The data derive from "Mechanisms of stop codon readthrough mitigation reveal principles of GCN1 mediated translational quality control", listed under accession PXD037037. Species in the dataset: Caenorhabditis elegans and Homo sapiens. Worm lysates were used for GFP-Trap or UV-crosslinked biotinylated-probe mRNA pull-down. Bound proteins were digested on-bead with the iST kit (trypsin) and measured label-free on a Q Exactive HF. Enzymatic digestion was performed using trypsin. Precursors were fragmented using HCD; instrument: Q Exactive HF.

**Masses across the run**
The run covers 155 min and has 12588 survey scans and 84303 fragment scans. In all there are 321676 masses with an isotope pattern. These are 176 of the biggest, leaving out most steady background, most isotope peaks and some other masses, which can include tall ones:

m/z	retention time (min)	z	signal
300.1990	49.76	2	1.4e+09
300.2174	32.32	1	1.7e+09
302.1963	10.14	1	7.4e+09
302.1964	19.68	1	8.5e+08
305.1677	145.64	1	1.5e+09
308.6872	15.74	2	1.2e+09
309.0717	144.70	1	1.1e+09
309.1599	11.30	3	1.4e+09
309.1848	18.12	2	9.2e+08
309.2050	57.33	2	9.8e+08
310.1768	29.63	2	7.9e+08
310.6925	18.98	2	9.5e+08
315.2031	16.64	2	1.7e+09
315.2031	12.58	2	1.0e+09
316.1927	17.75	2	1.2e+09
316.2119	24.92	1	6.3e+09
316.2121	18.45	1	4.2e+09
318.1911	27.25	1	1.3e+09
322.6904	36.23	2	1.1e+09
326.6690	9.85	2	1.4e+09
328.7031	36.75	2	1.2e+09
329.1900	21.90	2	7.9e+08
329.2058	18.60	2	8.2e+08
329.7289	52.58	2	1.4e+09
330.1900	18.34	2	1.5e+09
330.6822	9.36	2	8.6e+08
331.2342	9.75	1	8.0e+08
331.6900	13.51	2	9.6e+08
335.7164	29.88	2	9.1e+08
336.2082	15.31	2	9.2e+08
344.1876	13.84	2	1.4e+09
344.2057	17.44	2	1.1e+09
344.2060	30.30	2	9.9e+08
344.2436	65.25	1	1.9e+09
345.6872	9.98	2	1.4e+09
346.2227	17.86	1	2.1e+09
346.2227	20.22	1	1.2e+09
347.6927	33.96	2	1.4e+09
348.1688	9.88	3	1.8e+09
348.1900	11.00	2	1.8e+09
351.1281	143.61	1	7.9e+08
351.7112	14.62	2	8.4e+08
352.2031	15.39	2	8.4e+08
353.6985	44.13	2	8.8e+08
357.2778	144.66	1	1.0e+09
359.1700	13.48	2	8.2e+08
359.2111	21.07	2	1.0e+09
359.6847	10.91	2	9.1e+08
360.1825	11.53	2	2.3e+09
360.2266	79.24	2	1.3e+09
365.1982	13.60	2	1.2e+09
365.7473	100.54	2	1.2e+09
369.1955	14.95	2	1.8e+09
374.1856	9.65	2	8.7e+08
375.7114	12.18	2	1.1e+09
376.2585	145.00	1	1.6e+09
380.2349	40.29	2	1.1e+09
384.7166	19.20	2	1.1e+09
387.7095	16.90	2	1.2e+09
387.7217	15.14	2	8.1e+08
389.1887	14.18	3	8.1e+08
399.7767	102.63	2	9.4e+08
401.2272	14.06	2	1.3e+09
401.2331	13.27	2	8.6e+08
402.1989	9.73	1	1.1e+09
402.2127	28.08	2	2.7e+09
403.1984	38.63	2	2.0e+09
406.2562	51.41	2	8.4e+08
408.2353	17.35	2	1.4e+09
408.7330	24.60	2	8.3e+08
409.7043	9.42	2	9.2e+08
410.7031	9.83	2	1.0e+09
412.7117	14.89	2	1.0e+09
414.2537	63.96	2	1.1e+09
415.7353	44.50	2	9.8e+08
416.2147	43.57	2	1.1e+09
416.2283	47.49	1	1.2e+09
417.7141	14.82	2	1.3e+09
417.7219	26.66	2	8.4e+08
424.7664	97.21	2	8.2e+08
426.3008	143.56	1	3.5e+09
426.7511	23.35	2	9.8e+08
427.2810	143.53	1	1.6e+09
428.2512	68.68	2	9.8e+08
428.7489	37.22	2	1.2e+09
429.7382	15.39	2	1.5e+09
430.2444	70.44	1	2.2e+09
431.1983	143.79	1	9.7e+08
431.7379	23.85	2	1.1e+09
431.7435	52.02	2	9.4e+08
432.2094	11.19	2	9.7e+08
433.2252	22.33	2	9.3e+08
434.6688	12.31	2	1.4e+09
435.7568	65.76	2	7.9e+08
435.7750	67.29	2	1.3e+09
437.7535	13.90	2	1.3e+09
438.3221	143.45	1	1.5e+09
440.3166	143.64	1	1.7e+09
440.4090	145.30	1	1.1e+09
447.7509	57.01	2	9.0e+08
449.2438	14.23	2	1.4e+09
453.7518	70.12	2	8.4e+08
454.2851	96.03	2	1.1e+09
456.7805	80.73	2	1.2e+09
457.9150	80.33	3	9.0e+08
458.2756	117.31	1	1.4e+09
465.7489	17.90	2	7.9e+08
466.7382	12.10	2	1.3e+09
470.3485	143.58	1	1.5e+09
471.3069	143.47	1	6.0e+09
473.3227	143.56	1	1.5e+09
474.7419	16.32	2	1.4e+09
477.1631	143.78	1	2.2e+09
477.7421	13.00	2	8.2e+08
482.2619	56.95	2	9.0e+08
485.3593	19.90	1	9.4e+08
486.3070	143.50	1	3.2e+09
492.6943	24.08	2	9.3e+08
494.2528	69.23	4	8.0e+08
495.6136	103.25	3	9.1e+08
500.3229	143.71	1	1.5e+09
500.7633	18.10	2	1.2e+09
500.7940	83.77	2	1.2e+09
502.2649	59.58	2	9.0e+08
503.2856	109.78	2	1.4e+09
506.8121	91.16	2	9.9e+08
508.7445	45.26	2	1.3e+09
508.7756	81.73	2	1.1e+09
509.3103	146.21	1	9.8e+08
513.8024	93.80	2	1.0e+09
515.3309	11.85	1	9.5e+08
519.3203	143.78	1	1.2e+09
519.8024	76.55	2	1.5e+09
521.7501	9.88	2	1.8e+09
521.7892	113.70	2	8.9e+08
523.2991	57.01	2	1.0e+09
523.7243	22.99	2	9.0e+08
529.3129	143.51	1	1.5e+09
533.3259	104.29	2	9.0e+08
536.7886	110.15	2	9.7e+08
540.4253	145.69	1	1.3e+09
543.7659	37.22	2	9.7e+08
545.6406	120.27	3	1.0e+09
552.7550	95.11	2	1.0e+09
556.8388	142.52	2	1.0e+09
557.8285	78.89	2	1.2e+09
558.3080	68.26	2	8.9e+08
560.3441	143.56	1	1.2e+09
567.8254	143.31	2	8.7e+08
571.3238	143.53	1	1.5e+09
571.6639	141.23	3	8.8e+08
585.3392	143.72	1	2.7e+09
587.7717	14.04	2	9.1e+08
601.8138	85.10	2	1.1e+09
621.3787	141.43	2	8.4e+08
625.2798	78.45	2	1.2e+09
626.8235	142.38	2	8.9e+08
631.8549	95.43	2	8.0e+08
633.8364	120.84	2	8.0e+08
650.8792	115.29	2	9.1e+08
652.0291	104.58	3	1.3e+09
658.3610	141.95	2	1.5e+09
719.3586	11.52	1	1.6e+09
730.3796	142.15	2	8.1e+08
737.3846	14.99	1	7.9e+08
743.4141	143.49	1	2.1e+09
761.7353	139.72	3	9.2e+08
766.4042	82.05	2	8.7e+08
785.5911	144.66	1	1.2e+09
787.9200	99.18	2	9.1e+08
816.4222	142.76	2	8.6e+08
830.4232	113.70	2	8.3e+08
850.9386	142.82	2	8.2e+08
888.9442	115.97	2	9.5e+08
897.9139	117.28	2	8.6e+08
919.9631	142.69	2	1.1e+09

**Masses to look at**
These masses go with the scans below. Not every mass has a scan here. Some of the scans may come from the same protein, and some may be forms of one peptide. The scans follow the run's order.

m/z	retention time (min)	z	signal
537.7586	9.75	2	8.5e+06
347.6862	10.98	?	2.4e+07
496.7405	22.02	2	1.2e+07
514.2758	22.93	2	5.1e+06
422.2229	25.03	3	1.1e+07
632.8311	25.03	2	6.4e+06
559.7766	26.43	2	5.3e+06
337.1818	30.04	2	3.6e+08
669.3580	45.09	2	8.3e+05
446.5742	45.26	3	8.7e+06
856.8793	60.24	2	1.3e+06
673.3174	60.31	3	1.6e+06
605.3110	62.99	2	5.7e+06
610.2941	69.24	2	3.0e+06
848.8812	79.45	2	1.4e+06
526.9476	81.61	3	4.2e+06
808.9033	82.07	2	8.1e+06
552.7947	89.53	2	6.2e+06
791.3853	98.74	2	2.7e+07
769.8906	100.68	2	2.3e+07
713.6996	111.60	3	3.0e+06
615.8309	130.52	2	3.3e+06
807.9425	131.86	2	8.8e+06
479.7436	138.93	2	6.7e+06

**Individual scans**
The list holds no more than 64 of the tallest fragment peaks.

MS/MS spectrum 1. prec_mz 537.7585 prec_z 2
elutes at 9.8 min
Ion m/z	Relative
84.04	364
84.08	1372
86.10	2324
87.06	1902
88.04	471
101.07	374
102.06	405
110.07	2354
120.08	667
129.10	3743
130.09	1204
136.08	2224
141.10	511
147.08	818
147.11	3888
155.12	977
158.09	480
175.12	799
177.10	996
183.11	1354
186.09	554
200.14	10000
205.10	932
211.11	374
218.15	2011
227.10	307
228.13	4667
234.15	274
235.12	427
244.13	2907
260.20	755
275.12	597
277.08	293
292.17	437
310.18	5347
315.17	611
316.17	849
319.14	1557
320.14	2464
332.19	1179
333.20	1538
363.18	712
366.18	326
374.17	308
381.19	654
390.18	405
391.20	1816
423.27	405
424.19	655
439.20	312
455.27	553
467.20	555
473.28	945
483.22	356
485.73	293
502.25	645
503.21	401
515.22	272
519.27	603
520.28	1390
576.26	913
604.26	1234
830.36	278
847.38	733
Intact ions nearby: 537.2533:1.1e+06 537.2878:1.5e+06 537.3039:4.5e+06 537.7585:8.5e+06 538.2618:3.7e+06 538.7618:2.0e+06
Match: NITNNHHPQ, 0.95
Protein: Aspartyl aminopeptidase (dnpp-1, Q19087)
Labelled peaks: 84.04 is imm Q-NH3; 86.10 is imm L/I; 87.06 is a1; 101.07 is imm Q; 110.07 is imm H; 147.08 is y1; 200.14 is a2; 211.11 is b2-NH3; 227.10 is y2-NH3; 228.13 is b2; 244.13 is y2; 381.19 is y3; 424.19 is y7²⁺; 467.20 is int. TNNH; 503.21 is int. NNHH; 830.36 is y7-NH3; 847.38 is y7

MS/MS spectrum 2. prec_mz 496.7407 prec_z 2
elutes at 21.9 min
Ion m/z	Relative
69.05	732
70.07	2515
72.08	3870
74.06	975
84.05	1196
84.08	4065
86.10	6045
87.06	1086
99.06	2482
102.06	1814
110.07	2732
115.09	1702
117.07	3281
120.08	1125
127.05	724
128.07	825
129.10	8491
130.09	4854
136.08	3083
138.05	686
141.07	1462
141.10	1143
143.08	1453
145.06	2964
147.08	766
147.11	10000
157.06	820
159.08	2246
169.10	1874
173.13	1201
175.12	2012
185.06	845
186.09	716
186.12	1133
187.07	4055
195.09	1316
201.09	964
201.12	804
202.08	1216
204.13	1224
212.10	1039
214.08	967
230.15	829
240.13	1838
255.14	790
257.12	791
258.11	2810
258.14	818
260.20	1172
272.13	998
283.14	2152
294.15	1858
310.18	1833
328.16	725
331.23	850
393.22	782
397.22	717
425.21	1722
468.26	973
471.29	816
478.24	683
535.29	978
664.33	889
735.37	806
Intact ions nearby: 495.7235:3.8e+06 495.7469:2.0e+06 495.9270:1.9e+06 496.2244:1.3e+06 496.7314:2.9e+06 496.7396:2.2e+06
Match: ADAAEAAVM(ox)K, 0.99
Protein: Myosin-2 (myo-2, P12845)
Labelled peaks: 72.08 is imm V; 84.05 is imm E-H2O; 84.08 is imm K-NH3; 102.06 is imm E; 129.10 is y1-H2O; 130.09 is y1-NH3; 147.11 is y1; 159.08 is a2; 187.07 is b2; 230.15 is y2-CH4SO; 258.11 is b3; 272.13 is int. AAE; 294.15 is y2; 393.22 is y3; 471.29 is y5-CH4SO; 535.29 is y5; 664.33 is y6; 735.37 is y7

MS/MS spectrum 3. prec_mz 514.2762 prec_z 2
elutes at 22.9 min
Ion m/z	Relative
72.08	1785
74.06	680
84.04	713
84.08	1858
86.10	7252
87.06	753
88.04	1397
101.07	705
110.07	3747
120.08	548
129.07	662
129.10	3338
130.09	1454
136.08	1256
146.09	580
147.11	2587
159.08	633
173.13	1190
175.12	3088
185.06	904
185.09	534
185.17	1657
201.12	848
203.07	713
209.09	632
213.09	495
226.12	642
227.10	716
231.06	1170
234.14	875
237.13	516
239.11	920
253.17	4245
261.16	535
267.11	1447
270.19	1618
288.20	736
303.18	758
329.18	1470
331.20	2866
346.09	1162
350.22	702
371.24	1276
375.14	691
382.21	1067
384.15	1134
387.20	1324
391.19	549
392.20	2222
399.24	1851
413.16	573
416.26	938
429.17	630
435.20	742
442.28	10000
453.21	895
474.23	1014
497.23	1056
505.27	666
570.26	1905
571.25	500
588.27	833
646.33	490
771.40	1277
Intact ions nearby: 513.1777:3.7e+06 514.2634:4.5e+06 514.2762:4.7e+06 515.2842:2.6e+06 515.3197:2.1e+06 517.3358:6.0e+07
Match: unidentified

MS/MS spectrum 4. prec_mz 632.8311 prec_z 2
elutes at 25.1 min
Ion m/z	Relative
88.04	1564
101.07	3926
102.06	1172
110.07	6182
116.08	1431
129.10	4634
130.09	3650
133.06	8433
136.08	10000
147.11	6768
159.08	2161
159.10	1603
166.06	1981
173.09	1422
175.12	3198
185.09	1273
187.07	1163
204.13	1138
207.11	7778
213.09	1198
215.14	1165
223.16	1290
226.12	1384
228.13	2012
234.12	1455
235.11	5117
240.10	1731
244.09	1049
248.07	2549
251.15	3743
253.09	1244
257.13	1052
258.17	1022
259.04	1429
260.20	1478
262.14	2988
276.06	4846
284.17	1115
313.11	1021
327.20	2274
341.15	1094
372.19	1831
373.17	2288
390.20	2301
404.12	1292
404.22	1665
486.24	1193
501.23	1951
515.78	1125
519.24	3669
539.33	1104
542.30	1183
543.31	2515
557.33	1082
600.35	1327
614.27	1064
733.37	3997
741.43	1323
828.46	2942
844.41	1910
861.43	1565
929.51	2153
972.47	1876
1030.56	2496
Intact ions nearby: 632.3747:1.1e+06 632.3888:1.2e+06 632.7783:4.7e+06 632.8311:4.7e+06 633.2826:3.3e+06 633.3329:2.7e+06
Match: YATTSTTHAALK, 0.99
Protein: Aspartyl aminopeptidase (dnpp-1, Q19087)
Labelled peaks: 110.07 is imm H; 129.10 is y1-H2O; 130.09 is y1-NH3; 136.08 is imm Y; 147.11 is y1; 207.11 is a2; 235.11 is b2; 260.20 is y2; 515.78 is y10²⁺; 539.33 is y5; 542.30 is y11-H2O²⁺; 741.43 is y7; 828.46 is y8; 929.51 is y9; 1030.56 is y10
Likely interfering peptide: DC(cam)QQTLEQDK (2+, m/z 632.78): 262.14 is y2; 276.06 is b2; 390.20 is y3; 404.12 is b3; 519.24 is y4; 733.37 is y6; 861.43 is y7

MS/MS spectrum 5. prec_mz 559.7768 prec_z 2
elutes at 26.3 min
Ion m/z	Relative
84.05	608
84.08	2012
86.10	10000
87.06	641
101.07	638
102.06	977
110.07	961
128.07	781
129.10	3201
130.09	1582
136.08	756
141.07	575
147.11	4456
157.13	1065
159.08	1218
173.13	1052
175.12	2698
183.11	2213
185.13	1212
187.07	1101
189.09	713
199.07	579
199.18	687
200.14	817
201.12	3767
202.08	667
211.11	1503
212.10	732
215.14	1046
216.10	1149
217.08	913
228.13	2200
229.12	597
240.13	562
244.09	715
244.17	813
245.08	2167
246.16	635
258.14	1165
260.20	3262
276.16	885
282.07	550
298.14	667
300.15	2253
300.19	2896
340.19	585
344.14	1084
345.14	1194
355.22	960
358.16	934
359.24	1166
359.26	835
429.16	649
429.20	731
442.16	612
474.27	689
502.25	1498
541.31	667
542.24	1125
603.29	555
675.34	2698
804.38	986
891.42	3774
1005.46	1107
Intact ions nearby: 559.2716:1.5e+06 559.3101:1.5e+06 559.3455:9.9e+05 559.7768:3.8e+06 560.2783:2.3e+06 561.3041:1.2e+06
Match: LNSENSDLAR, 0.99
Protein: Myosin-2 (myo-2, P12845)
Labelled peaks: 84.05 is imm E-H2O; 86.10 is imm L/I; 87.06 is imm N; 102.06 is imm E; 175.12 is y1; 200.14 is a2; 211.11 is b2-NH3; 228.13 is b2; 246.16 is y2; 298.14 is b3-NH3; 300.15 is int. DLA; 359.24 is y3; 474.27 is y4; 675.34 is y6; 804.38 is y7; 891.42 is y8; 1005.46 is y9

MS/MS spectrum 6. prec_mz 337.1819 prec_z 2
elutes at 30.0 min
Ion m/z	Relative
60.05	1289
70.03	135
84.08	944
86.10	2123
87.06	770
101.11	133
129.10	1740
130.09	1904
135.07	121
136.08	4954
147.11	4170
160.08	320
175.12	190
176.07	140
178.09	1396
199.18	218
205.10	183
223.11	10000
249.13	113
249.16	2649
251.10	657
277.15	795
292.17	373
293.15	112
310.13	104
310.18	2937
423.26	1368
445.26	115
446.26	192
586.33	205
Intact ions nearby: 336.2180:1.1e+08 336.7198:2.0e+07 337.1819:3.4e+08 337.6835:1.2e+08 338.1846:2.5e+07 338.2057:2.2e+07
Match: unidentified

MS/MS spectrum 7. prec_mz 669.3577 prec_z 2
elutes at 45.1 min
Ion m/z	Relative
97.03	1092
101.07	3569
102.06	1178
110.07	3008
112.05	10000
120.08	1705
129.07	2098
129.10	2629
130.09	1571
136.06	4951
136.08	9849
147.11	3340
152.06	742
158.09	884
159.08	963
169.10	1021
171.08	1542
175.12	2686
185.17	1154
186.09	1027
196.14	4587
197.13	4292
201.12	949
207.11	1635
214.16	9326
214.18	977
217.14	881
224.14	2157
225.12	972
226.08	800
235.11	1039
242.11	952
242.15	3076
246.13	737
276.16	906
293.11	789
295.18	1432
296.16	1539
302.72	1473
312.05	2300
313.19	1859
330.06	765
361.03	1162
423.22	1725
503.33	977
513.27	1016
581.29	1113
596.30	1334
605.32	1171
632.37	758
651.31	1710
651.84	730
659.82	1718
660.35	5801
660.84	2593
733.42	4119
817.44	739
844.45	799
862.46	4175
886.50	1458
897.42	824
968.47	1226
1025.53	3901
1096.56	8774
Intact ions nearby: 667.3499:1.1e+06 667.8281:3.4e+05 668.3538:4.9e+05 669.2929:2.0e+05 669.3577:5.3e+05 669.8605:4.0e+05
Match: QIAYETESLRK, 0.99
Protein: Nematode cuticle collagen N-terminal domain-containing protein (col-160, Q20921)
Labelled peaks: 101.07 is a1; 102.06 is imm E; 129.10 is y1-H2O; 130.09 is y1-NH3; 136.08 is imm Y; 147.11 is y1; 201.12 is int. SL; 207.11 is int. AY-CO; 214.16 is a2; 224.14 is b2-H2O; 225.12 is b2-NH3; 235.11 is int. AY; 242.15 is b2; 293.11 is int. YE; 295.18 is b3-H2O; 296.16 is b3-NH3; 313.19 is b3; 423.22 is y7-NH3²⁺; 503.33 is y4; 513.27 is y8²⁺; 596.30 is b10²⁺; 605.32 is y10²⁺; 632.37 is y5; 660.35 is prec-H2O²⁺; 660.84 is prec-NH3²⁺; 733.42 is y6; 844.45 is y7-H2O; 862.46 is y7; 1025.53 is y8; 1096.56 is y9

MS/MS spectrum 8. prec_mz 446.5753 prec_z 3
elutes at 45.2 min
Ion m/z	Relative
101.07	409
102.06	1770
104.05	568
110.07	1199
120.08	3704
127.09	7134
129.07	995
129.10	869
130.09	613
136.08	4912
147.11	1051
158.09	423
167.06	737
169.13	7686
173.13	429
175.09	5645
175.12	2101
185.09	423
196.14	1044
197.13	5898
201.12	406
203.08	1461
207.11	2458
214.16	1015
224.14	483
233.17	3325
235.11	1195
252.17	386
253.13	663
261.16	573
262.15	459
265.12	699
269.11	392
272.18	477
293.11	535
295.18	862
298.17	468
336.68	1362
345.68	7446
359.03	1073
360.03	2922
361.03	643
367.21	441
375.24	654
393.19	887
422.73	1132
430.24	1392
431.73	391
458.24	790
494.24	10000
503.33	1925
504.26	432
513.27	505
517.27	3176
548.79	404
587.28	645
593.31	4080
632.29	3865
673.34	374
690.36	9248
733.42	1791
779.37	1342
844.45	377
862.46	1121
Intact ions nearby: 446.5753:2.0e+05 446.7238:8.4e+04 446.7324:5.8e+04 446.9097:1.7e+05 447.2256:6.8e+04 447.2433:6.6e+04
The same neutral mass as scan 7, at another charge and at about the same time. The peaks in common include scan 7's y1, y4, y6, y7 and y8²⁺.
Match: QIAYETESLRK, 0.99
Protein: Nematode cuticle collagen N-terminal domain-containing protein (col-160, Q20921)
Labelled peaks: 101.07 is a1; 102.06 is imm E; 129.10 is y1-H2O; 130.09 is y1-NH3; 136.08 is imm Y; 147.11 is y1; 214.16 is a2; 224.14 is b2-H2O; 252.17 is y4²⁺; 295.18 is b3-H2O; 367.21 is y6²⁺; 422.73 is y7-H2O²⁺; 431.73 is y7²⁺; 458.24 is b4-H2O; 503.33 is y4; 504.26 is y8-H2O²⁺; 513.27 is y8²⁺; 548.79 is y9²⁺; 587.28 is b5-H2O; 733.42 is y6; 844.45 is y7-H2O; 862.46 is y7

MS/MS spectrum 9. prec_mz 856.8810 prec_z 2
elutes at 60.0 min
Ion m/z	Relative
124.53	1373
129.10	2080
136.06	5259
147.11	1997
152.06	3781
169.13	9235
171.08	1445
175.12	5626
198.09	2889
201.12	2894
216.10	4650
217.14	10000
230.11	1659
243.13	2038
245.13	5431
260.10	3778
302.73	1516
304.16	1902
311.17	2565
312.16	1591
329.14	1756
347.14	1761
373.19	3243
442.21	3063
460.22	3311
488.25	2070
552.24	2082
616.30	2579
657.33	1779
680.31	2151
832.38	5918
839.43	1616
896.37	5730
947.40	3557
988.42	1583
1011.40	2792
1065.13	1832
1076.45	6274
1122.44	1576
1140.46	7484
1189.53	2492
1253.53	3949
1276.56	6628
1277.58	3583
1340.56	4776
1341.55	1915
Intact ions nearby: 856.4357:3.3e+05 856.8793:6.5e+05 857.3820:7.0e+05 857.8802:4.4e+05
Match: LMQSLEDSEQTM(ox)ER, 0.99
Protein: Myosin-2 (myo-2, P12845)
Labelled peaks: 175.12 is y1; 198.09 is int. QS-H2O; 201.12 is int. SL; 216.10 is int. QS; 217.14 is a2; 230.11 is int. QT; 243.13 is int. LE; 245.13 is b2; 260.10 is int. MQ; 304.16 is y2; 347.14 is int. MQS; 373.19 is b3; 442.21 is b4-H2O; 460.22 is b4; 552.24 is y4; 616.30 is y5-CH4SO; 680.31 is y5; 832.38 is y7-CH4SO; 896.37 is y7; 947.40 is y8-CH4SO; 1011.40 is y8; 1076.45 is y9-CH4SO; 1122.44 is y9-H2O; 1189.53 is y10-CH4SO; 1253.53 is y10; 1276.56 is y11-CH4SO; 1340.56 is y11

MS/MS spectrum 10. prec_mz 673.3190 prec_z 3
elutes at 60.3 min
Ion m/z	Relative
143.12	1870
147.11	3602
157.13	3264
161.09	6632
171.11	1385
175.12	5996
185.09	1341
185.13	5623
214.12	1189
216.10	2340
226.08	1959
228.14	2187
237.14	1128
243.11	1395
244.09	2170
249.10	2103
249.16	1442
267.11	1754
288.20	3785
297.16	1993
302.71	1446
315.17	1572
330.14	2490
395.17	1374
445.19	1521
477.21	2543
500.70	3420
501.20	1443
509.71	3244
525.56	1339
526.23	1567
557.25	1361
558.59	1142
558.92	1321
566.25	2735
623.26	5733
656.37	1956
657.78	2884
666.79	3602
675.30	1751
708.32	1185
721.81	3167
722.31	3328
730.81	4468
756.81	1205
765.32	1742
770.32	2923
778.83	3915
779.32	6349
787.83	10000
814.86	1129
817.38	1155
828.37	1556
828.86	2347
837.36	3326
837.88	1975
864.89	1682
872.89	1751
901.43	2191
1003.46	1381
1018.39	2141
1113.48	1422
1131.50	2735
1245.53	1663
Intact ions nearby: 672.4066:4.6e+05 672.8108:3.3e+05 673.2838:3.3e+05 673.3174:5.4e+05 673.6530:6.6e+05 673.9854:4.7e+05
Match: EHQEHNNELNSQNVALAA, 0.99
Protein: Myosin-2 (myo-2, P12845)
Labelled peaks: 143.12 is int. VA-CO; 157.13 is int. AL-CO; 161.09 is y2; 171.11 is int. VA; 185.13 is int. AL; 214.12 is int. NV; 216.10 is int. SQ; 226.08 is int. NE-H2O; 228.14 is int. LN; 243.11 is int. QN; 244.09 is int. NE; 249.10 is b2-H2O; 267.11 is b2; 297.16 is int. LNS-H2O; 315.17 is int. LNS; 330.14 is int. NSQ; 395.17 is b3; 445.19 is b7²⁺; 500.70 is b8-H2O²⁺; 501.20 is b8-NH3²⁺; 509.71 is b8²⁺; 566.25 is b9²⁺; 623.26 is b10²⁺; 657.78 is b11-H2O²⁺; 666.79 is b11²⁺; 721.81 is b12-H2O²⁺; 722.31 is b12-NH3²⁺; 730.81 is b12²⁺; 778.83 is b13-H2O²⁺; 779.32 is b13-NH3²⁺; 787.83 is b13²⁺; 828.37 is b14-H2O²⁺; 828.86 is b14-NH3²⁺; 837.36 is b14²⁺; 872.89 is b15²⁺; 1018.39 is b8; 1113.48 is b9-H2O; 1131.50 is b9; 1245.53 is b10

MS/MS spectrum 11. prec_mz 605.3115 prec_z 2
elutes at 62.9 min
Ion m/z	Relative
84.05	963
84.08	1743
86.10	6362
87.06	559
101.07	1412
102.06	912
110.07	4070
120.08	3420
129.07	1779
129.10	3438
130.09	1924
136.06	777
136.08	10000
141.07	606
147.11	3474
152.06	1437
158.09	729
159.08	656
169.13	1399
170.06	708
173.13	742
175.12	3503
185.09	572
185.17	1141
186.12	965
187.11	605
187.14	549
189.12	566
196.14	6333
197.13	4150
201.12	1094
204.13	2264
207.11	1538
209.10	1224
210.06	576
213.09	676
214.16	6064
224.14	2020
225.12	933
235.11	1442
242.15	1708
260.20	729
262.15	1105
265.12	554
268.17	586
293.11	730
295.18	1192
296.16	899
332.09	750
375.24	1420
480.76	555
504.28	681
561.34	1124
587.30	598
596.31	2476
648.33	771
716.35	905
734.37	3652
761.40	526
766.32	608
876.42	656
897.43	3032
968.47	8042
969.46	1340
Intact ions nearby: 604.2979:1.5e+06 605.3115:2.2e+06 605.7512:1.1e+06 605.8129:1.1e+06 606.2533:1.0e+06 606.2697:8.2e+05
Relative to scan 7, this peptide measures about 128.09 Da lighter. The peaks in common include scan 7's b2. Moved by the same mass: scan 7's y4 to 375.24 (y3 here), y5 to 504.28 (y4 here), y7 to 734.37 (y6 here), y8 to 897.43 (y7 here), y9 to 968.47 (y8 here).
Match: QIAYETESLR, 0.99
Protein: Nematode cuticle collagen N-terminal domain-containing protein (col-160, Q20921)
Labelled peaks: 84.05 is imm E-H2O; 86.10 is imm L/I; 101.07 is a1; 102.06 is imm E; 136.08 is imm Y; 158.09 is y1-NH3; 173.13 is int. SL-CO; 175.12 is y1; 201.12 is int. SL; 207.11 is int. AY-CO; 214.16 is a2; 224.14 is b2-H2O; 225.12 is b2-NH3; 235.11 is int. AY; 242.15 is b2; 265.12 is int. YE-CO; 293.11 is int. YE; 295.18 is b3-H2O; 296.16 is b3-NH3; 375.24 is y3; 504.28 is y4; 596.31 is prec-H2O²⁺; 716.35 is y6-H2O; 734.37 is y6; 897.43 is y7; 968.47 is y8

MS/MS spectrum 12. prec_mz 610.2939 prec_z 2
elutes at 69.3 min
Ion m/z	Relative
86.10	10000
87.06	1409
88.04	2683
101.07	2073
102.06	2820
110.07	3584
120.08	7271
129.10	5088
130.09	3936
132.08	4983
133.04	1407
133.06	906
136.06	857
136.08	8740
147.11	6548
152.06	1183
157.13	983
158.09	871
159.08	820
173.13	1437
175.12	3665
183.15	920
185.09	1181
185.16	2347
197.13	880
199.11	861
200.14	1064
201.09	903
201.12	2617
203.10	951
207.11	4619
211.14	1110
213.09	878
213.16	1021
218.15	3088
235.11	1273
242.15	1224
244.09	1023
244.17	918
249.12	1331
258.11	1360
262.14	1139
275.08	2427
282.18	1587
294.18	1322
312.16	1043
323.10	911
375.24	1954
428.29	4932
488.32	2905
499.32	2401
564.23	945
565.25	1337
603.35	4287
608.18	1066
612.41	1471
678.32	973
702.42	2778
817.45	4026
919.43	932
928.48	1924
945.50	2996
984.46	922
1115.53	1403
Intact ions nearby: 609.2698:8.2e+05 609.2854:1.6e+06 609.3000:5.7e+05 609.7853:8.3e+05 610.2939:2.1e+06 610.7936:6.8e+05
Match: NC(cam)QDVDLSLR, 0.99
Protein: Myosin-2 (myo-2, P12845)
Labelled peaks: 86.10 is imm L/I; 87.06 is a1; 88.04 is imm D; 101.07 is imm Q; 133.04 is imm C(cam); 158.09 is y1-NH3; 175.12 is y1; 275.08 is b2; 375.24 is y3; 488.32 is y4; 603.35 is y5; 702.42 is y6; 817.45 is y7; 928.48 is y8-NH3; 945.50 is y8

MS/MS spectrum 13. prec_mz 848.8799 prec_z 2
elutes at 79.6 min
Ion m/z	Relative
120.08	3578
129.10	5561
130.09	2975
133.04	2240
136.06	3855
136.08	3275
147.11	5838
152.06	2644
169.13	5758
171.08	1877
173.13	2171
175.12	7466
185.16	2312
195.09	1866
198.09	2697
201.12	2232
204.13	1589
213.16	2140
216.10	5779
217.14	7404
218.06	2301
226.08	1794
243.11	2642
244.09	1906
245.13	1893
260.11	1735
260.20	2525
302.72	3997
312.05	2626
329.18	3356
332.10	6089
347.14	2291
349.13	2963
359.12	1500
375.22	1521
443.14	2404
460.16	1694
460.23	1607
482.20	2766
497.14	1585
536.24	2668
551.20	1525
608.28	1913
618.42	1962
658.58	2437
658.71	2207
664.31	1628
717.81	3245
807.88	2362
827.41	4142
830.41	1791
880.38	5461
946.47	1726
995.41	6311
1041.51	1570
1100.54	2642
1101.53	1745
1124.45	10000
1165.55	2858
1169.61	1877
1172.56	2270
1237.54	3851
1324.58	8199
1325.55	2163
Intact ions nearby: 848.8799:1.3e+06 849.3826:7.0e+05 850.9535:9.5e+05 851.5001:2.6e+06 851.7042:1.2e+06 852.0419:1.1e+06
Relative to scan 9, this peptide measures about 16.00 Da lighter. Recurring here: that scan's b2 and y1. Moved by the same mass: scan 9's y4 to 536.24, y5 to 664.31, y7 to 880.38, y8 to 995.41, y10 to 1237.54.
Match: LMQSLEDSEQTMER, 0.99
Protein: Myosin-2 (myo-2, P12845)
Labelled peaks: 175.12 is y1; 217.14 is a2; 245.13 is b2; 329.18 is int. QSL; 536.24 is y4; 664.31 is y5; 717.81 is y12-H2O²⁺; 880.38 is y7; 995.41 is y8; 1124.45 is y9; 1237.54 is y10; 1324.58 is y11

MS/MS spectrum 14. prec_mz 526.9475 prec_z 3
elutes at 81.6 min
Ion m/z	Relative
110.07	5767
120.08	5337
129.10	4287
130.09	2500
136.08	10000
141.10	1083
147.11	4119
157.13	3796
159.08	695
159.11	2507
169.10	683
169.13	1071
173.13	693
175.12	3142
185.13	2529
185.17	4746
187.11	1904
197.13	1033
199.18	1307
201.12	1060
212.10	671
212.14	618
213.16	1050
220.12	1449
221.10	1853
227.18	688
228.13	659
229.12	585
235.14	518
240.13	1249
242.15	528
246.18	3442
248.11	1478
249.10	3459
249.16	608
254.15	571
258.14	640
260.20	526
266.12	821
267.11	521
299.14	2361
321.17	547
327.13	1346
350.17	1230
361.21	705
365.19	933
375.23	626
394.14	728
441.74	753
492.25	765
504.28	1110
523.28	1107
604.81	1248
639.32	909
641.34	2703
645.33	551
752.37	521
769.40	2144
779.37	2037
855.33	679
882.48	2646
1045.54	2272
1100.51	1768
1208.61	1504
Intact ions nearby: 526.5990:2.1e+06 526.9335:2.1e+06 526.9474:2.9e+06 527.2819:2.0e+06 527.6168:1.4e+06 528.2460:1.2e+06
Match: IASVYYLQHETVR, 0.99
Protein: Activating signal cointegrator 1 complex subunit 3 (CELE_Y54E2A.4, Q9XWI1)
Labelled peaks: 110.07 is imm H; 136.08 is imm Y; 157.13 is a2; 175.12 is y1; 185.13 is b2; 240.13 is int. ASV-H2O; 254.15 is b3-H2O; 258.14 is int. ASV; 321.17 is y5²⁺; 350.17 is int. SVY; 375.23 is y3; 441.74 is y7²⁺; 504.28 is y4; 523.28 is y8²⁺; 604.81 is y9²⁺; 641.34 is y5; 752.37 is y6-NH3; 769.40 is y6; 882.48 is y7; 1045.54 is y8; 1208.61 is y9
Likely interfering peptide: LVQHPNSYFMDVK (3+, m/z 526.60): 147.11 is y1; 213.16 is b2; 246.18 is y2; 361.21 is y3; 492.25 is y4; 639.32 is y5; 1100.51 is y9

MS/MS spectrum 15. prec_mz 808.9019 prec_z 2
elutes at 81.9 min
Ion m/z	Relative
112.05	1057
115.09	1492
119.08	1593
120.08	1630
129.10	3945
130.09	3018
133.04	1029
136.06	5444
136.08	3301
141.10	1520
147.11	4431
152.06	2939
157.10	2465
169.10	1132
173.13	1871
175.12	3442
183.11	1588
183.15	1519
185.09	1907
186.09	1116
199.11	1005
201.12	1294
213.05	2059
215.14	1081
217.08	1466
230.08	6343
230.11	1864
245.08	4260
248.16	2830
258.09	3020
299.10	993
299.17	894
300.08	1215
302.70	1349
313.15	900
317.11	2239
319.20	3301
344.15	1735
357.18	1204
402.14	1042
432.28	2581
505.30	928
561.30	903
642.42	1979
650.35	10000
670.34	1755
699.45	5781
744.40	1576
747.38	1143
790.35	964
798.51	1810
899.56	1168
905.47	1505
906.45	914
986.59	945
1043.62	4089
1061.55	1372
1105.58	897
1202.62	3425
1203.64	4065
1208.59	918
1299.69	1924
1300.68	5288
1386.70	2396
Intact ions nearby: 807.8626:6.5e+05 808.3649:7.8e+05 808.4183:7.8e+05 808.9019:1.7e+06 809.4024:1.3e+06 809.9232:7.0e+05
Match: NDSPC(cam)GSTVGPILATK, 0.99
Protein: Aspartyl aminopeptidase (dnpp-1, Q19087)
Labelled peaks: 129.10 is y1-H2O; 130.09 is y1-NH3; 133.04 is imm C(cam); 147.11 is y1; 213.05 is b2-NH3; 230.08 is b2; 248.16 is y2; 299.10 is b3-H2O; 300.08 is b3-NH3; 317.11 is b3; 319.20 is y3; 402.14 is int. SPC(cam)G; 432.28 is y4; 642.42 is y6; 699.45 is y7; 798.51 is y8; 899.56 is y9; 986.59 is y10; 1043.62 is y11; 1203.64 is y12; 1300.68 is y13

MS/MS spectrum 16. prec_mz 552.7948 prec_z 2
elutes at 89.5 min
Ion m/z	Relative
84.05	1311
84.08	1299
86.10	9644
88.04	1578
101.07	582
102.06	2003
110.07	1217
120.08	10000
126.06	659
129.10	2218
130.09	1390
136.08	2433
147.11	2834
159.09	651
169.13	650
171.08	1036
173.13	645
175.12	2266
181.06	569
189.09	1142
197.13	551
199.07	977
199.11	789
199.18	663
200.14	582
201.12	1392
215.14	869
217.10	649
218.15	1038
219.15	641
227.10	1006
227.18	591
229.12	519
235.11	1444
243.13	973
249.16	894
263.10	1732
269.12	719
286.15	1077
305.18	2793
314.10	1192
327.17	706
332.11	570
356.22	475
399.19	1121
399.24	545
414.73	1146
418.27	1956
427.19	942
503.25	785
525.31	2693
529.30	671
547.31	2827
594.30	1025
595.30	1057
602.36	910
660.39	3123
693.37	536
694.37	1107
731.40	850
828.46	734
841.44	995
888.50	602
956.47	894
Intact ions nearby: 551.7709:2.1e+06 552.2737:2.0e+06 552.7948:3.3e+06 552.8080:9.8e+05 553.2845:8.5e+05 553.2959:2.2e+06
Match: ESDLLELSAK, 0.99
Protein: Activating signal cointegrator 1 complex subunit 3 (CELE_Y54E2A.4, Q9XWI1)
Labelled peaks: 84.05 is imm E-H2O; 84.08 is imm K-NH3; 86.10 is imm L/I; 88.04 is imm D; 102.06 is a1; 129.10 is y1-H2O; 130.09 is y1-NH3; 147.11 is y1; 189.09 is a2; 199.07 is b2-H2O; 200.14 is y2-H2O; 201.12 is y2-NH3; 218.15 is y2; 305.18 is y3; 314.10 is b3-H2O; 332.11 is b3; 356.22 is int. LLE; 418.27 is y4; 427.19 is b4-H2O; 529.30 is y5-H2O; 547.31 is y5; 660.39 is y6; 888.50 is y8

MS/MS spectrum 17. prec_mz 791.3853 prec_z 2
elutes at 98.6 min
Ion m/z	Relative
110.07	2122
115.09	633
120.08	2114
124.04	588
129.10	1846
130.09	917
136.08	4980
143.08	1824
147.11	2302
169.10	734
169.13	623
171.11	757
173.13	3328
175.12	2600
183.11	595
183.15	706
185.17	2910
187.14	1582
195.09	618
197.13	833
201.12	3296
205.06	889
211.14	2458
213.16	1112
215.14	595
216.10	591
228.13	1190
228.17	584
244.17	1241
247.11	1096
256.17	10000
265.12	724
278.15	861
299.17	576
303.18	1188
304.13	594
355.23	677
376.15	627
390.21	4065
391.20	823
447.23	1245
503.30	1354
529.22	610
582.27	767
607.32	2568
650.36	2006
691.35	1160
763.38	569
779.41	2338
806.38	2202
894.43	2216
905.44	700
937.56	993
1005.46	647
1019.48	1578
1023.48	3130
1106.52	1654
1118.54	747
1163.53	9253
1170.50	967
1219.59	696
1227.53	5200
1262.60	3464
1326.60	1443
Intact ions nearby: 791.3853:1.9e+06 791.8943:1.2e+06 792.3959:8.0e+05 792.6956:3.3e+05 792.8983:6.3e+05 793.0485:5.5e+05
Match: AAIVGM(ox)EDEFISGAR, 0.99
Protein: Aspartyl aminopeptidase (dnpp-1, Q19087)
Labelled peaks: 115.09 is a2; 120.08 is imm F; 143.08 is b2; 175.12 is y1; 216.10 is int. SGA; 228.17 is a3; 256.17 is b3; 303.18 is y3; 304.13 is int. VGM(ox); 355.23 is b4; 390.21 is y4; 503.30 is y5; 650.36 is y6; 779.41 is y7; 894.43 is y8; 1005.46 is y9-H2O; 1023.48 is y9; 1106.52 is y10-CH4SO; 1163.53 is y11-CH4SO; 1170.50 is y10; 1227.53 is y11; 1262.60 is y12-CH4SO; 1326.60 is y12

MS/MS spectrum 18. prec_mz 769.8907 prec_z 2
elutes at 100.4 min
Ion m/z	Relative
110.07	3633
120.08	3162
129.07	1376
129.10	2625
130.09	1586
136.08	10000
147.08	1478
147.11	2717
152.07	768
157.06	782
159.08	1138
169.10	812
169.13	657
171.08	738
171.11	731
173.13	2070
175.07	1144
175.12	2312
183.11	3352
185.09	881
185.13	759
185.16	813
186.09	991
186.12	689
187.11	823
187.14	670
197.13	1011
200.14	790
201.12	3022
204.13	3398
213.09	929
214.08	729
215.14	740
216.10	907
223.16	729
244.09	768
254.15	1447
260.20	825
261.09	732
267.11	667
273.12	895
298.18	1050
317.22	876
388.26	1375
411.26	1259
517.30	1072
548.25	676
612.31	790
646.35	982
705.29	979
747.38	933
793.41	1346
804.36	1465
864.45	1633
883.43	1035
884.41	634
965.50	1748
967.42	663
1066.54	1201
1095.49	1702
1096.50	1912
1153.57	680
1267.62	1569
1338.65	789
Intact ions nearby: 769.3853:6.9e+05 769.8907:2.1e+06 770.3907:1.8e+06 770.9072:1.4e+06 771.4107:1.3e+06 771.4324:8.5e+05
Match: LSAGGSTTAFEEAIGK, 0.99
Protein: Aspartyl aminopeptidase (dnpp-1, Q19087)
Labelled peaks: 120.08 is imm F; 129.10 is y1-H2O; 130.09 is y1-NH3; 147.11 is y1; 173.13 is a2; 183.11 is b2-H2O; 186.09 is int. AGG; 186.12 is y2-H2O; 187.11 is y2-NH3; 201.12 is b2; 204.13 is y2; 216.10 is int. SAG; 254.15 is b3-H2O; 273.12 is int. SAGG; 317.22 is y3; 388.26 is y4; 517.30 is y5; 646.35 is y6; 793.41 is y7; 864.45 is y8; 965.50 is y9; 1066.54 is y10; 1153.57 is y11; 1267.62 is y13; 1338.65 is y14

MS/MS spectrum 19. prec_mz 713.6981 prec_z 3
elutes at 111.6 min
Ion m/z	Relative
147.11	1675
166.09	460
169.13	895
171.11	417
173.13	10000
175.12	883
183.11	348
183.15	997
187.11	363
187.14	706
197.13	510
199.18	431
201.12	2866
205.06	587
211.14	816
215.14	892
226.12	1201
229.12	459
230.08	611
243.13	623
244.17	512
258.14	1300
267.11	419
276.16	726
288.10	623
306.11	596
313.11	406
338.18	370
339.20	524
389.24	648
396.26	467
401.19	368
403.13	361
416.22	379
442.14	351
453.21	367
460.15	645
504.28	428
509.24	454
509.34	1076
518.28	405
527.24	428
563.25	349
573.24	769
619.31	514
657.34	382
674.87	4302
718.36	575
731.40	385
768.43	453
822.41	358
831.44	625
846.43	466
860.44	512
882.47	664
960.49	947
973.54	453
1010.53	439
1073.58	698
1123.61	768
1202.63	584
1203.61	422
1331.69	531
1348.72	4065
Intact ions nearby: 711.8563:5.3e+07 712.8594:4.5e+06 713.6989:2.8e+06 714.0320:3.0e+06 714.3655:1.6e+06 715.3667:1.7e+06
Match: SIGDGM(ox)TIPQLQNHLEIEK, 0.99
Protein: Activating signal cointegrator 1 complex subunit 3 (CELE_Y54E2A.4, Q9XWI1)
Labelled peaks: 147.11 is y1; 171.11 is int. IG; 173.13 is a2; 183.11 is b2-H2O; 183.15 is int. IP-CO; 187.14 is int. TI-CO; 197.13 is int. TI-H2O; 201.12 is b2; 205.06 is int. GM(ox); 211.14 is int. IP; 215.14 is int. TI; 226.12 is int. PQ; 230.08 is int. GDG; 243.13 is int. LE; 258.14 is b3; 276.16 is y2; 288.10 is int. GM(ox)T-H2O; 306.11 is int. GM(ox)T; 339.20 is int. IPQ; 389.24 is y3; 518.28 is y4; 674.87 is y11²⁺; 718.36 is int. PQLQNH; 768.43 is y6; 882.47 is y7; 1010.53 is y8; 1123.61 is y9; 1331.69 is y11-NH3; 1348.72 is y11

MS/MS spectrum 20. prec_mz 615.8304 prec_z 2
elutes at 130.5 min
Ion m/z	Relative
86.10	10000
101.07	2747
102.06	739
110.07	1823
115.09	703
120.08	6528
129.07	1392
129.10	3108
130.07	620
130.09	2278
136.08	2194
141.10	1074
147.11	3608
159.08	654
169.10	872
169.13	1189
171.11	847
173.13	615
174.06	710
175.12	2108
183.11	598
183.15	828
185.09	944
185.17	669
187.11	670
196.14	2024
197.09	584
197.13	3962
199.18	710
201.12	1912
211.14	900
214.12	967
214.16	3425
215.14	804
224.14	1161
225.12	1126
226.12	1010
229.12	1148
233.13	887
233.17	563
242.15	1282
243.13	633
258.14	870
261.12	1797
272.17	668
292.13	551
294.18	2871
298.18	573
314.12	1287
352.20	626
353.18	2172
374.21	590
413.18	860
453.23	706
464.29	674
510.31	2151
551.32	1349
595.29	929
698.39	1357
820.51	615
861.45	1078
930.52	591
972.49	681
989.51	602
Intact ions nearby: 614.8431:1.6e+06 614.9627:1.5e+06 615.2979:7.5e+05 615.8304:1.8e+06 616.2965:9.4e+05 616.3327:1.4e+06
Match: QIQYFSGIFK, 0.99
Protein: EF-hand domain-containing protein (efhd-1, Q9U2A6)
Labelled peaks: 86.10 is imm L/I; 101.07 is a1; 120.08 is imm F; 129.10 is y1-H2O; 130.09 is y1-NH3; 136.08 is imm Y; 147.11 is y1; 171.11 is int. GI; 214.16 is a2; 224.14 is b2-H2O; 225.12 is b2-NH3; 242.15 is b2; 258.14 is int. SGI; 292.13 is int. QY; 294.18 is y2; 352.20 is b3-H2O; 353.18 is b3-NH3; 464.29 is y4; 551.32 is y5; 698.39 is y6; 861.45 is y7; 972.49 is y8-NH3; 989.51 is y8

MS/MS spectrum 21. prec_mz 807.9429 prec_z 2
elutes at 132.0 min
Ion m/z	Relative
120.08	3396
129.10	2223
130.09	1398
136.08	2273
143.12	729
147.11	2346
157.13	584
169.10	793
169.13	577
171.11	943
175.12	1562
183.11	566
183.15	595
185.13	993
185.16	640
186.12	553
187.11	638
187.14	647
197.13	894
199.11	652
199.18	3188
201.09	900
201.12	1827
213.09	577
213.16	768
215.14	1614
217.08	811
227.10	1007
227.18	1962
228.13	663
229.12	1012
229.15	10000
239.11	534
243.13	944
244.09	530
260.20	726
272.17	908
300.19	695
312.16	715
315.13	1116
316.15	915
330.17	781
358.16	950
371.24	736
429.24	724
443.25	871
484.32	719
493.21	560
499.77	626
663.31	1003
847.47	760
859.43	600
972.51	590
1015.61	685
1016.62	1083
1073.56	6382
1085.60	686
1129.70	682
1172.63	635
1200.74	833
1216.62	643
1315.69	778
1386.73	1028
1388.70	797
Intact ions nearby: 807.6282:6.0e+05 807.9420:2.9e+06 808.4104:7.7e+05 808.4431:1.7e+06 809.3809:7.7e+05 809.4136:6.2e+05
Match: ILTDVPEYAEIPVR, 0.99
Protein: Activating signal cointegrator 1 complex subunit 3 (CELE_Y54E2A.4, Q9XWI1)
Labelled peaks: 136.08 is imm Y; 175.12 is y1; 199.18 is a2; 227.18 is b2; 312.16 is int. DVP; 316.15 is int. TDV; 330.17 is int. LTD; 371.24 is y3; 429.24 is int. LTDV; 443.25 is b4; 484.32 is y4; 847.47 is y7; 1073.56 is y9; 1172.63 is y10; 1388.70 is y12

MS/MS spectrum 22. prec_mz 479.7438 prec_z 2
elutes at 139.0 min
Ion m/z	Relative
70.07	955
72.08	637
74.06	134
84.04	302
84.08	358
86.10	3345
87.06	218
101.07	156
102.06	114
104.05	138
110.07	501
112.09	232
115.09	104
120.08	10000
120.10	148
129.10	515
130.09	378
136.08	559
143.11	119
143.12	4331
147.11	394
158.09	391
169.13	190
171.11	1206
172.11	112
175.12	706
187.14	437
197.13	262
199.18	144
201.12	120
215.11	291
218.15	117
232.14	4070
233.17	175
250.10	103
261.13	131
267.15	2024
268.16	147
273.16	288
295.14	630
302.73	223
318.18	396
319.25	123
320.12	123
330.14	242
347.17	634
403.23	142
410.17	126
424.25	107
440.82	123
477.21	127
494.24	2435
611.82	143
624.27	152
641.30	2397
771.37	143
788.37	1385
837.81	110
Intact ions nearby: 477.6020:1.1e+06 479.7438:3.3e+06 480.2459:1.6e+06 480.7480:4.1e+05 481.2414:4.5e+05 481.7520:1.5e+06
Match: GLFFFDGR, 0.99
Protein: Activating signal cointegrator 1 complex subunit 3 (CELE_Y54E2A.4, Q9XWI1)
Labelled peaks: 86.10 is imm L/I; 112.09 is imm R-NH3; 120.08 is imm F; 143.12 is a2; 158.09 is y1-NH3; 171.11 is b2; 175.12 is y1; 215.11 is y2-NH3; 232.14 is y2; 267.15 is int. FF-CO; 295.14 is int. FF; 318.18 is b3; 320.12 is int. FDG; 330.14 is y3-NH3; 347.17 is y3; 410.17 is int. FFD; 477.21 is y4-NH3; 494.24 is y4; 641.30 is y5; 788.37 is y6

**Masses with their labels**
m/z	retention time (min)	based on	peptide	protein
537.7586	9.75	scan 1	NITNNHHPQ	dnpp-1
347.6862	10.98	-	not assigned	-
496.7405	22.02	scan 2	ADAAEAAVM(ox)K	myo-2
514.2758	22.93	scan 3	not assigned	-
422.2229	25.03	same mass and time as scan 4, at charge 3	YATTSTTHAALK	dnpp-1
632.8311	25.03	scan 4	YATTSTTHAALK	dnpp-1
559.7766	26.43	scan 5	LNSENSDLAR	myo-2
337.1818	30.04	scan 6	not assigned	-
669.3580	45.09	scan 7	QIAYETESLRK	col-160
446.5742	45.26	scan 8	QIAYETESLRK	col-160
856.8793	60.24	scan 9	LMQSLEDSEQTM(ox)ER	myo-2
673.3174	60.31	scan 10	EHQEHNNELNSQNVALAA	myo-2
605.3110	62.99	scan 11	QIAYETESLR	col-160
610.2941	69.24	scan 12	NC(cam)QDVDLSLR	myo-2
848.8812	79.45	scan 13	LMQSLEDSEQTMER	myo-2
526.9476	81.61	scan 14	IASVYYLQHETVR	Activating signal cointegrator 1 complex subunit 3 (Q9XWI1)
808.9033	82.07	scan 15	NDSPC(cam)GSTVGPILATK	dnpp-1
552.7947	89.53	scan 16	ESDLLELSAK	Activating signal cointegrator 1 complex subunit 3 (Q9XWI1)
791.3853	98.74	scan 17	AAIVGM(ox)EDEFISGAR	dnpp-1
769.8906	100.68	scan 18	LSAGGSTTAFEEAIGK	dnpp-1
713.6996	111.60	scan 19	SIGDGM(ox)TIPQLQNHLEIEK	Activating signal cointegrator 1 complex subunit 3 (Q9XWI1)
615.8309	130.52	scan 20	QIQYFSGIFK	efhd-1
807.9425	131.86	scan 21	ILTDVPEYAEIPVR	Activating signal cointegrator 1 complex subunit 3 (Q9XWI1)
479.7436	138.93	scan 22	GLFFFDGR	Activating signal cointegrator 1 complex subunit 3 (Q9XWI1)

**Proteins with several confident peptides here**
- Scans 1, 4, 15, 17 and 18: 5 peptides of Aspartyl aminopeptidase (dnpp-1, Q19087). These scans cover residues 210-218, 247-261, 321-336, 378-389 and 406-421 of its 470 residues.
- Scans 2, 5, 9, 10, 12 and 13: 5 peptides of Myosin-2 (myo-2, P12845). These scans cover residues 969-978, 1043-1056, 1296-1305, 1724-1741 and 1813-1822 of its 1947 residues.
- Scans 7, 8 and 11: 2 peptides of Nematode cuticle collagen N-terminal domain-containing protein (col-160, Q20921). These scans cover residues 8-18 of its 317 residues.
- Scans 14, 16, 19, 21 and 22: 5 peptides of Activating signal cointegrator 1 complex subunit 3 (CELE_Y54E2A.4, Q9XWI1). These scans cover residues 504-511, 1001-1010, 1674-1686, 1704-1717 and 1829-1847 of its 2017 residues.